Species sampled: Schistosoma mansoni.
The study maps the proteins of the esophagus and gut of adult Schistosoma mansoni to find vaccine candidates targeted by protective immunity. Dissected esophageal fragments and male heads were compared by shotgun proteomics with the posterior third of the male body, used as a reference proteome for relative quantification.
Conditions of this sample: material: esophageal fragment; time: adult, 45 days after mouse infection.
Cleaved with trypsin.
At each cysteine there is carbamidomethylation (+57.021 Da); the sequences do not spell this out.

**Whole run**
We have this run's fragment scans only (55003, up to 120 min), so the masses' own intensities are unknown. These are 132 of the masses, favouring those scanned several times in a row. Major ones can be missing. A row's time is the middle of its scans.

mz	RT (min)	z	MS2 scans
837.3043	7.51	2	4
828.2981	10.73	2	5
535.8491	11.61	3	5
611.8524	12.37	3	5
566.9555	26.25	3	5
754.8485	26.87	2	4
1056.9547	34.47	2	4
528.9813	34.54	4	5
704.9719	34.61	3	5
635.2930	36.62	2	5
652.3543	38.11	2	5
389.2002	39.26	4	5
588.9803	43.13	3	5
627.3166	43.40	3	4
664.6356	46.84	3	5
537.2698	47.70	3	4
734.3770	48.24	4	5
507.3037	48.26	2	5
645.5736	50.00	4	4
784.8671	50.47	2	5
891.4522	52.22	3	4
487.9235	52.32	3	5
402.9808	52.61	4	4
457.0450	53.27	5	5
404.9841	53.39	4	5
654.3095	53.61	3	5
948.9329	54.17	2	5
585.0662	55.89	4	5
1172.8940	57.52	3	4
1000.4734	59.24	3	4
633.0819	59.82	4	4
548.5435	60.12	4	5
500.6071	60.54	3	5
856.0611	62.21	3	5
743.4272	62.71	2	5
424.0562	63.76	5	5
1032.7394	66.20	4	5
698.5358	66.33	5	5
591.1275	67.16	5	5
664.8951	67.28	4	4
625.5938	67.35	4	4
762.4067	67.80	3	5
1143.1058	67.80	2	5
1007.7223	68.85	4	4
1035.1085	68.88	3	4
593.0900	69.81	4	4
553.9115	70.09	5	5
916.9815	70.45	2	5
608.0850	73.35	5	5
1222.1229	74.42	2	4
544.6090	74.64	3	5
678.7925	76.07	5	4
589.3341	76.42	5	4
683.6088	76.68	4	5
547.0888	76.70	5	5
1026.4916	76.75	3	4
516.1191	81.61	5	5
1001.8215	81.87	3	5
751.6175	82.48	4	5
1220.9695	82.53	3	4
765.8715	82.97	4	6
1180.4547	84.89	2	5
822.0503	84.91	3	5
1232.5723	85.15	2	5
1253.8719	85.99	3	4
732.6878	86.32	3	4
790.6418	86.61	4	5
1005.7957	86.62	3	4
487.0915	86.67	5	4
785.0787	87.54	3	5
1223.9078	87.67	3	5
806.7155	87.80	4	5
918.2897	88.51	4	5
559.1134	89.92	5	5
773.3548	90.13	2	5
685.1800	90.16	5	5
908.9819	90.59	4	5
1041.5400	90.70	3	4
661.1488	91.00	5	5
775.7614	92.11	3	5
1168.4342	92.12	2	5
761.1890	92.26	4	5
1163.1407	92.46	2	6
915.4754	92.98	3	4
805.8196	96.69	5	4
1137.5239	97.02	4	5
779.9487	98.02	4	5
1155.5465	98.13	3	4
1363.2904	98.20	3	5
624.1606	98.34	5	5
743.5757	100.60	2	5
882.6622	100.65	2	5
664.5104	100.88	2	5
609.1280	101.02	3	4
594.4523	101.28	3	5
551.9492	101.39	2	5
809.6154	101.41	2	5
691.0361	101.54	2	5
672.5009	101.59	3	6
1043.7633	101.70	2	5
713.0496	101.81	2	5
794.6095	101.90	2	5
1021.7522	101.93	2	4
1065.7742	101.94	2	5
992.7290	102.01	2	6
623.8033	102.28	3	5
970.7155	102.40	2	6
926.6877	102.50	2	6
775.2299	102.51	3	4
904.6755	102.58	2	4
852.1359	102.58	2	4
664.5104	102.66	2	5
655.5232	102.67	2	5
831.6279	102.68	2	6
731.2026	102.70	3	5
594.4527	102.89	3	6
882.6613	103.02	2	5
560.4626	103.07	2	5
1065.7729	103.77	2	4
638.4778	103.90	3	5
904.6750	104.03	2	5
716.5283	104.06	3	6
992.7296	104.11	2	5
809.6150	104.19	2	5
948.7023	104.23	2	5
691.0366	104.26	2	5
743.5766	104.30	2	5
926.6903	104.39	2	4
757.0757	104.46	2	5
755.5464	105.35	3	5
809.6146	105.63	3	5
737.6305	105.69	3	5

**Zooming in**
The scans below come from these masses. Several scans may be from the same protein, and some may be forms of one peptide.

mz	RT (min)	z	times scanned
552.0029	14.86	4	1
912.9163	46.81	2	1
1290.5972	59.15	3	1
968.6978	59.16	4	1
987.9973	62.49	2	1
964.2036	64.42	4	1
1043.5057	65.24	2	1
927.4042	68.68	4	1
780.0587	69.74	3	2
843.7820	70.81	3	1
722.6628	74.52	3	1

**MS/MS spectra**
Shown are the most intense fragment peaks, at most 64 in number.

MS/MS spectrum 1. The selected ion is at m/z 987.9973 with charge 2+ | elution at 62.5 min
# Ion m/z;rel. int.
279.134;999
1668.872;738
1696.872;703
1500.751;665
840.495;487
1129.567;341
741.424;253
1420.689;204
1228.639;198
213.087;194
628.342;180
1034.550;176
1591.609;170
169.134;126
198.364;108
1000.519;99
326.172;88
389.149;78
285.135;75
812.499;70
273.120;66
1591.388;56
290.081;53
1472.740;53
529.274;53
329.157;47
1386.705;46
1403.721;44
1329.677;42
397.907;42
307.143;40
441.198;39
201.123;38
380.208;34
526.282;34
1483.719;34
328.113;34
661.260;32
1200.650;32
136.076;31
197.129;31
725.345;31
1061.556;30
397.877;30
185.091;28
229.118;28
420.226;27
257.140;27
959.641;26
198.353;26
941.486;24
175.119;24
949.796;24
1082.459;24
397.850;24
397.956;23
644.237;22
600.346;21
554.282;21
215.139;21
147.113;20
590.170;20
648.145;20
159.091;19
Peptide call: RGDTVVLVCEVTGNPVPY (very high)
Source protein: Low-density lipoprotein receptor (Ldl) (A0A3Q0KD55)
Explained peaks:
136.076,Imm-Y
169.134,PV-CO internal
197.129,PV internal
201.123,TV internal
229.118,EV internal
273.120,TGN internal
279.134,y2
290.081,CE internal
329.157,b3
389.149,VCE internal
529.274,b5
600.346,a6
628.342,b6
741.424,b7
812.499,a8
840.495,b8
1000.519,b9
1129.567,b10
1228.639,b11
1329.677,b12
1386.705,b13
1483.719,b14-NH3
1500.751,b14
1668.872,a16
1696.872,b16

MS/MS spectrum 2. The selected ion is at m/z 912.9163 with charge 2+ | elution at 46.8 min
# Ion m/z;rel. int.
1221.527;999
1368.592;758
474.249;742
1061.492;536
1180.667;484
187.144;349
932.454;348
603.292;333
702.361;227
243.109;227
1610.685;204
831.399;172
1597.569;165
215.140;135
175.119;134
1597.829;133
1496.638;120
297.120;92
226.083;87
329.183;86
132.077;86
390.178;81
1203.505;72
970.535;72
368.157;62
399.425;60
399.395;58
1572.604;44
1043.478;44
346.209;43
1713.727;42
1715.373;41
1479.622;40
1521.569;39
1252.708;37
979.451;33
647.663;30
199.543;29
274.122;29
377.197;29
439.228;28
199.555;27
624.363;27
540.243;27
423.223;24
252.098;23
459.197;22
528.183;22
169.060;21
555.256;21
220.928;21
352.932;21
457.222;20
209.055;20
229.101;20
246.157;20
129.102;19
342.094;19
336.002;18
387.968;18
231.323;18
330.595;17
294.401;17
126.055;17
Peptide call: TINQFCETEVEPMAR (very high)
Source protein: Ubiquitin thioesterase (A0A3Q0KJM6)
Explained peaks:
175.119,y1
187.144,a2
215.140,b2
229.101,PM internal
243.109,NQ internal
246.157,y2
329.183,b3
377.197,y3
390.178,NQF internal
439.228,b4-H2O
457.222,y4-NH3
474.249,y4
603.292,y5
702.361,y6
831.399,y7
932.454,y8
1043.478,y9-H2O
1061.492,y9
1203.505,y10-H2O
1221.527,y10
1368.592,y11
1479.622,y12-NH3
1496.638,y12
1610.685,y13

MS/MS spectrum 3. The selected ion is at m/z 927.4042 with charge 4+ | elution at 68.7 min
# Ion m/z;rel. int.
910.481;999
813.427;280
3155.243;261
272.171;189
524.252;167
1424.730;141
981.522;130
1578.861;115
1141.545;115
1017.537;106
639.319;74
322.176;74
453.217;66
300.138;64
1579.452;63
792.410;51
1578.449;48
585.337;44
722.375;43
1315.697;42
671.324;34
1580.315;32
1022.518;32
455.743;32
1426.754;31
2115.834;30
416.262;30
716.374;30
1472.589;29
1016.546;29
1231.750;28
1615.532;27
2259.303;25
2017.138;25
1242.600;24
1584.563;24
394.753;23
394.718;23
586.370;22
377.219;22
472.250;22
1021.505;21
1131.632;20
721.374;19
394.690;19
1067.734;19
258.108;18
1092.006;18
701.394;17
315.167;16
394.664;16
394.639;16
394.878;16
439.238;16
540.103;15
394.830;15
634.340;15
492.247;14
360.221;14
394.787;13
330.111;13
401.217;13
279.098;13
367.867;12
Peptide call: (-17.03)-QIPMAFVCDKDRDCSDGEDELTCAPPMIAEPR (high)
Source protein: Low-density lipoprotein receptor (Ldl) (A0A3Q0KD55)
Explained peaks:
272.171,y2
300.138,PMA internal
322.176,b3
401.217,y3
439.238,PPMI internal
453.217,b4
455.743,y8^2
472.250,y4
524.252,b5
585.337,y5
639.319,PPMIAE internal
671.324,b6
716.374,y6
813.427,y7
910.481,y8
981.522,y9
1141.545,y10
1242.600,y11

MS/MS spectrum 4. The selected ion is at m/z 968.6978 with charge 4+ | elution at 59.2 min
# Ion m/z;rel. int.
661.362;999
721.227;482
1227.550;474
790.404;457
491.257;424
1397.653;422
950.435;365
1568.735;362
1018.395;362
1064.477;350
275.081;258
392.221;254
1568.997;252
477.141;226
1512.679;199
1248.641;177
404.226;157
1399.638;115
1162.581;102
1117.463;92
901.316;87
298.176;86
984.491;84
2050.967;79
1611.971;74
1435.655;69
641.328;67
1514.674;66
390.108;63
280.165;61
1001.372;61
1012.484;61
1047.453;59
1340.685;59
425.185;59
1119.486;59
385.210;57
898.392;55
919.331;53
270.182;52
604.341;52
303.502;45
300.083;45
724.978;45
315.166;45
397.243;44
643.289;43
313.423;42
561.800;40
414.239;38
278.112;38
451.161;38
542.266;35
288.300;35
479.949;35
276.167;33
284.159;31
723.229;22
Peptide call: NCDSPM(+15.99)PTVVSTLTISNVRPGDDGIYNCEGLSGATR with an M+2 precursor (low); else NCDSPM(+15.99)PTVVSTLTISN(+0.98)VRPGDDGIYNCEGLSGATR with an M+1 precursor (low); else NCDSP(+15.99)MPTVVSTLTISNVRPGDDGIYNCEGLSGATR with an M+2 precursor (very low)
Source protein: Low-density lipoprotein receptor (Ldl) (A0A3Q0KD55)
Explained peaks, assuming the first:
275.081,b2
276.167,y2
278.112,YN internal
280.165,PTV-H2O internal
298.176,PTV internal
315.166,ISN internal
390.108,b3
397.243,PTVV internal
404.226,y4
477.141,b4
491.257,y5
542.266,PM(+15.99)PTV internal
604.341,y6
641.328,PM(+15.99)PTVV internal
661.362,y7
721.227,b6
790.404,y8
901.316,b8-H2O
919.331,b8
950.435,y9
984.491,y28^3
1001.372,b9-NH3
1018.395,b9
1047.453,y10-NH3
1064.477,y10
1117.463,b10
1227.550,y11
1397.653,y13
1512.679,y14

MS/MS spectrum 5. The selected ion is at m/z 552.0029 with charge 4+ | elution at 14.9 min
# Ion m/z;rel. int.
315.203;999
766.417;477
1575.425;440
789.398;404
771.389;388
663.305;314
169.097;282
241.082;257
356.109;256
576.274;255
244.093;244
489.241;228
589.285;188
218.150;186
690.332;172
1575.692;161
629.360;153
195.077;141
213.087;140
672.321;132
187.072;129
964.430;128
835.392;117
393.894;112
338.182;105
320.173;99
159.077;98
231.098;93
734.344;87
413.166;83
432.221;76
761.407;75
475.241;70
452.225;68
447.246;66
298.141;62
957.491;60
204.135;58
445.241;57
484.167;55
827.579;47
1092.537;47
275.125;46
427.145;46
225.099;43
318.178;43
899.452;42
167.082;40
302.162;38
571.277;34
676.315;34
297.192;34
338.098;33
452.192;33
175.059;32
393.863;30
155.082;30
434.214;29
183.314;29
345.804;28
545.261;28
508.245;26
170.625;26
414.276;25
Peptide call: EEDAGAPAEDKKETASSGGGGGGK (high)
Source protein: Myosin regulatory light chain, putative (G4LUD9)
Explained peaks:
204.135,y2
231.098,a2
241.082,b2-H2O
244.093,DAG internal
298.141,PAE internal
318.178,y4
356.109,b3-H2O
413.166,PAED internal
427.145,b4-H2O
432.221,y6
484.167,b5-H2O
489.241,y7
576.274,y8
663.305,y9
734.344,y10
835.392,y11
964.430,y12
1092.537,y13
Further peaks fit a co-eluting peptide: LSHHNTVPAK (2+), giving y2 218.150, y3 315.203, b3 338.182, b4 475.241, b5 589.285, y6 629.360, b6 690.332, y7 766.417, b7 789.398, b9 957.491

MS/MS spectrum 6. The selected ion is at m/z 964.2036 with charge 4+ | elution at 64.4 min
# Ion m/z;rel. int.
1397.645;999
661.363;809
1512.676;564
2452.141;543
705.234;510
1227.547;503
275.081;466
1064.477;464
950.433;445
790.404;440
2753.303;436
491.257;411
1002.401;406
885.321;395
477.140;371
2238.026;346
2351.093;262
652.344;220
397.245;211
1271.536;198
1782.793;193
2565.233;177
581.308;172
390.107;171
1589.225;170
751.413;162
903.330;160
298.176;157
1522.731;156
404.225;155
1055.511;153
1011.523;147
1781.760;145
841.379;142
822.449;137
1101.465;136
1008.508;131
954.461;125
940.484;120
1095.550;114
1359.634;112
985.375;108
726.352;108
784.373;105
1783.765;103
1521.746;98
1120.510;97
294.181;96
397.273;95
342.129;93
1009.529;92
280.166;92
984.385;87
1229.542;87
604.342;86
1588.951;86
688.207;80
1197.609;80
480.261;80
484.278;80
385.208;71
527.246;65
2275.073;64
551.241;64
Peptide call: NCDSPMPTVVSTLTISNVRPGDDGIYNCEGLSGATR (very high)
Source protein: Low-density lipoprotein receptor (Ldl) (A0A3Q0KD55)
Explained peaks:
275.081,b2
280.166,PTV-H2O internal
298.176,PTV internal
390.107,b3
397.245,PTVV internal
404.225,y4
477.140,b4
484.278,PTVVS internal
491.257,y5
604.342,y6
661.363,y7
688.207,b6-NH3
705.234,b6
784.373,y22^3
790.404,y8
885.321,b8-H2O
903.330,b8
950.433,y9
984.385,b9-H2O
985.375,b9-NH3
1002.401,b9
1064.477,y10
1101.465,b10
1227.547,y11
1271.536,b12-H2O
1397.645,y13
1512.676,y14
1781.760,y17
2238.026,y21
2351.093,y22
2452.141,y23
2565.233,y24
2753.303,y26

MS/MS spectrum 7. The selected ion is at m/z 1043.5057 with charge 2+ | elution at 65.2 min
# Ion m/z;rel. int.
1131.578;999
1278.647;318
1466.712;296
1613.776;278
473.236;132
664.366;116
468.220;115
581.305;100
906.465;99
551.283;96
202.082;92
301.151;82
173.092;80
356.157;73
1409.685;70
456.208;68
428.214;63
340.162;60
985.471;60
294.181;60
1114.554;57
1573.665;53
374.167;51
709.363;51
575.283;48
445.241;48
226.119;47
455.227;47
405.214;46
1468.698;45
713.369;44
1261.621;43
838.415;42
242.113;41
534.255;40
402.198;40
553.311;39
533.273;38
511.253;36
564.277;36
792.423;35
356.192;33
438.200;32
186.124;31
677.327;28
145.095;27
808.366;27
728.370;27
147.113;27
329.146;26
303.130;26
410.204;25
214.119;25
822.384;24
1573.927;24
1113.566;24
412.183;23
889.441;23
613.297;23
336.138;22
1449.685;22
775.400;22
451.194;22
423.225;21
Peptide call: ATSNVFGMFPQNQIQEFK (very high)
Source protein: Myosin regulatory light chain, putative (G4LUD9)
Explained peaks:
145.095,a2
147.113,y1
173.092,b2
186.124,NV-CO internal
202.082,SN internal
214.119,NV internal
226.119,PQ internal
242.113,b3-H2O
294.181,y2
301.151,SNV internal
303.130,TSN internal
336.138,FGM internal
340.162,PQN internal
356.157,b4-H2O
356.192,NQI internal
374.167,b4
402.198,TSNV internal
405.214,y3-H2O
423.225,y3
445.241,a5
455.227,b5-H2O
456.208,b5-NH3
468.220,PQNQ internal
473.236,b5
533.273,y4-H2O
534.255,y4-NH3
551.283,y4
581.305,PQNQI internal
664.366,y5
677.327,b7
709.363,PQNQIQ internal
775.400,y6-NH3
792.423,y6
808.366,b8
889.441,y7-NH3
906.465,y7
1113.566,y9-H2O
1114.554,y9-NH3
1131.578,y9
1261.621,y10-NH3
1278.647,y10
1409.685,y11
1449.685,y12-NH3
1466.712,y12
1613.776,y13

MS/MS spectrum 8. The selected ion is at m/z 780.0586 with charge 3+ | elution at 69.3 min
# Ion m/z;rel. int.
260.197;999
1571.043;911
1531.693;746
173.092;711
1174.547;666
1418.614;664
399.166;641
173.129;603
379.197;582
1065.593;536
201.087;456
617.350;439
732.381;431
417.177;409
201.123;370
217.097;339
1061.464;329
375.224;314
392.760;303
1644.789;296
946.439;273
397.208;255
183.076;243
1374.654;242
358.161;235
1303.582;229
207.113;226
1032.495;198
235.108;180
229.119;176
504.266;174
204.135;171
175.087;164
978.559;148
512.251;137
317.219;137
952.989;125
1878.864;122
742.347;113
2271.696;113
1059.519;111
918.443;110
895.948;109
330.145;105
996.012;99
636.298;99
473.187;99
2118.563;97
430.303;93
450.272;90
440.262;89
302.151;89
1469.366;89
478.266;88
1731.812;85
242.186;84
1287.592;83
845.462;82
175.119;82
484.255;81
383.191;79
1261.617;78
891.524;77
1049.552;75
Peptide call: EAFSLIDQNRDGFIDIEDLK (very high)
Source protein: Myosin regulatory light chain, putative (G4LUD9)
Explained peaks:
173.092,a2
183.076,b2-H2O
201.087,b2
242.186,y2-H2O
260.197,y2
330.145,b3-H2O
358.161,DIE internal
375.224,y3
417.177,b4-H2O
473.187,DIED internal
504.266,y4
617.350,y5
636.298,b11-H2O^2
732.381,y6
845.462,y7
895.948,y15^2
996.012,y17^2
1049.552,y9

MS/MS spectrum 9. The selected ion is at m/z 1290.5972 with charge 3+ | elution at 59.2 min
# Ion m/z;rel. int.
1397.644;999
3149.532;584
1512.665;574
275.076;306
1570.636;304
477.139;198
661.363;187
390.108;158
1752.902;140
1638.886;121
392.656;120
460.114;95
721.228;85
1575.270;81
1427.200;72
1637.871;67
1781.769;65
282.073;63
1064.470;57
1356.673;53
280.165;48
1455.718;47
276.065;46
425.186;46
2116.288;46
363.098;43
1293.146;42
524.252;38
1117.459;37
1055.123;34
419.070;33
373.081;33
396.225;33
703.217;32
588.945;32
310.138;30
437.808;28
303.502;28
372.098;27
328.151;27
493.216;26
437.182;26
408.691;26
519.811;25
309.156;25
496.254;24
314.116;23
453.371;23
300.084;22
Against scan 6, the neutral mass is about 15.98 Da heavier. Recurring here: scan 6's b2, b3, b4, y7, y10, y13, y14 and y17. Moved by the same mass: scan 6's b6 to 721.228, b10 to 1117.459.
Peptide call: NCDSPM(+15.99)PTVVSTLTISNVRPGDDGIYNCEGLSGATR (high)
Source protein: Low-density lipoprotein receptor (Ldl) (A0A3Q0KD55)
Explained peaks:
275.076,b2
276.065,CD internal
363.098,CDS internal
372.098,b3-H2O
373.081,b3-NH3
390.108,b3
460.114,b4-NH3
477.139,b4
661.363,y7
703.217,b6-H2O
721.228,b6
1064.470,y10
1117.459,b10
1397.644,y13
1512.665,y14
1575.270,y30^2
1781.769,y17
3149.532,y30

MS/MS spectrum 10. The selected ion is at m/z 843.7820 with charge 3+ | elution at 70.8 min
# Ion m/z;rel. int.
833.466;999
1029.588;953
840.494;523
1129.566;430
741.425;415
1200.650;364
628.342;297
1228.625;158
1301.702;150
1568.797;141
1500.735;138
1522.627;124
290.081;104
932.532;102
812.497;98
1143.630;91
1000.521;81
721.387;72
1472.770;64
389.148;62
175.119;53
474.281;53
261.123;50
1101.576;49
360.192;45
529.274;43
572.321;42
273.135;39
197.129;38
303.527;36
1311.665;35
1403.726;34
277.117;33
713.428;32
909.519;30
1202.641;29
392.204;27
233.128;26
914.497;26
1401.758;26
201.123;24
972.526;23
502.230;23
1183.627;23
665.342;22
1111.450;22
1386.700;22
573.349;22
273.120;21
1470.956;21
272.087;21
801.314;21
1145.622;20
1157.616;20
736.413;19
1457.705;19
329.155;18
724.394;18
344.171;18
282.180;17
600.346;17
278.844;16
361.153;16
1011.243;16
Compared with scan 1, this peptide measures about 554.34 Da heavier. Recurring here: scan 1's b6, b7, b8, b9, b10, b11, b13 and b14. Shifted by that mass: that scan's y2 to 833.466 (y6 here).
Peptide call: RGDTVVLVCEVTGNPVPYVIWR (very high)
Source protein: Low-density lipoprotein receptor (Ldl) (A0A3Q0KD55)
Explained peaks:
175.119,y1
197.129,PV internal
201.123,TV internal
233.128,PY-CO internal
261.123,PY internal
273.120,TGN internal
290.081,CE internal
329.155,b3
344.171,y2-NH3
360.192,VPY internal
389.148,VCE internal
474.281,y3
502.230,LVCE internal
529.274,b5
572.321,y9^2
573.349,y4
600.346,a6
628.342,b6
665.342,b12^2
713.428,a7
724.394,b7-NH3
736.413,y5
741.425,b7
812.497,a8
833.466,y6
840.494,b8
932.532,y7
972.526,a9
1000.521,b9
1029.588,y8
1101.576,a10
1129.566,b10
1143.630,y9
1183.627,y10-NH3
1200.650,y10
1228.625,b11
1301.702,y11
1311.665,b12-H2O
1386.700,b13
1500.735,b14

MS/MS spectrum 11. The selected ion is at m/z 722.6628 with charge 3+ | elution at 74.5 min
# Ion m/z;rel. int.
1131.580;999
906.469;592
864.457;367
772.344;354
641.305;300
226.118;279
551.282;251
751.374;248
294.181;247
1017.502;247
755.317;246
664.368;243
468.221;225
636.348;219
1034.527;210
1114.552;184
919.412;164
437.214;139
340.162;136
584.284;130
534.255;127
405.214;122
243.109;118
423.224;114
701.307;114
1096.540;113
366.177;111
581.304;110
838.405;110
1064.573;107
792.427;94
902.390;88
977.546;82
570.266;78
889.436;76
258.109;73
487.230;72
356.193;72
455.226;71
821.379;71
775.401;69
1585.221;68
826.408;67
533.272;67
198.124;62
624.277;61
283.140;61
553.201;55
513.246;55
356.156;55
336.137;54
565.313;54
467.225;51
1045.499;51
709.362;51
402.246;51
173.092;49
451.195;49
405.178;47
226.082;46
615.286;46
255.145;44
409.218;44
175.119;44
Against scan 7, the neutral mass is about 79.97 Da heavier. Recurring here: that scan's b2, y2, y3, y4, y5, y6, y7 and y9. Shifted by that mass: that scan's b5 to 553.201.
Peptide call: ATS(+79.97)NVFGMFPQNQIQEFK (high)
Source protein: Myosin regulatory light chain, putative (G4LUD9)
Explained peaks:
173.092,b2
198.124,PQ-CO internal
226.118,PQ internal
243.109,QN internal
258.109,QE internal
294.181,y2
336.137,FGM internal
340.162,PQN internal
356.156,b4-H3PO4
356.193,NQI internal
405.178,QEF internal
405.214,y3-H2O
423.224,y3
455.226,b5-H3PO4
468.221,PQNQ internal
487.230,FPQN internal
533.272,y4-H2O
534.255,y4-NH3
551.282,y4
553.201,b5
581.304,PQNQI internal
664.368,y5
709.362,PQNQIQ internal
775.401,y6-NH3
792.427,y6
889.436,y7-NH3
906.469,y7
1017.502,y8-NH3
1034.527,y8
1114.552,y9-NH3
1131.580,y9

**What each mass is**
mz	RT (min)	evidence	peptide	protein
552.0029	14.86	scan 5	EEDAGAPAEDKKETASSGGGGGGK	Myosin regulatory light chain, putative (G4LUD9)
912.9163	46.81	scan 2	TINQFCETEVEPMAR	Ubiquitin thioesterase (A0A3Q0KJM6)
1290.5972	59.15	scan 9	NCDSPM(+15.99)PTVVSTLTISNVRPGDDGIYNCEGLSGATR	Low-density lipoprotein receptor (Ldl) (A0A3Q0KD55)
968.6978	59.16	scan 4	NCDSPM(+15.99)PTVVSTLTISNVRPGDDGIYNCEGLSGATR with an M+2 precursor (modification uncertain)	Low-density lipoprotein receptor (Ldl) (A0A3Q0KD55)
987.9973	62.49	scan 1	RGDTVVLVCEVTGNPVPY	Low-density lipoprotein receptor (Ldl) (A0A3Q0KD55)
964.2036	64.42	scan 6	NCDSPMPTVVSTLTISNVRPGDDGIYNCEGLSGATR	Low-density lipoprotein receptor (Ldl) (A0A3Q0KD55)
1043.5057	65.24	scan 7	ATSNVFGMFPQNQIQEFK	Myosin regulatory light chain, putative (G4LUD9)
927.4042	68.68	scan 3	(-17.03)-QIPMAFVCDKDRDCSDGEDELTCAPPMIAEPR	Low-density lipoprotein receptor (Ldl) (A0A3Q0KD55)
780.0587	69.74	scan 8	EAFSLIDQNRDGFIDIEDLK	Myosin regulatory light chain, putative (G4LUD9)
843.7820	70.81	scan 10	RGDTVVLVCEVTGNPVPYVIWR	Low-density lipoprotein receptor (Ldl) (A0A3Q0KD55)
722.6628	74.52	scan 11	ATS(+79.97)NVFGMFPQNQIQEFK	Myosin regulatory light chain, putative (G4LUD9)

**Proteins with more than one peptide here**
- Scans 1, 3, 4, 6, 9 and 10: 4 peptides of Low-density lipoprotein receptor (Ldl) (A0A3Q0KD55). These scans cover residues 836-867, 875-896 and 917-952 of its 964 residues.
- Scans 5, 7, 8 and 11: 3 peptides of Myosin regulatory light chain, putative (G4LUD9). These scans cover residues 21-44 and 49-86 of its 200 residues.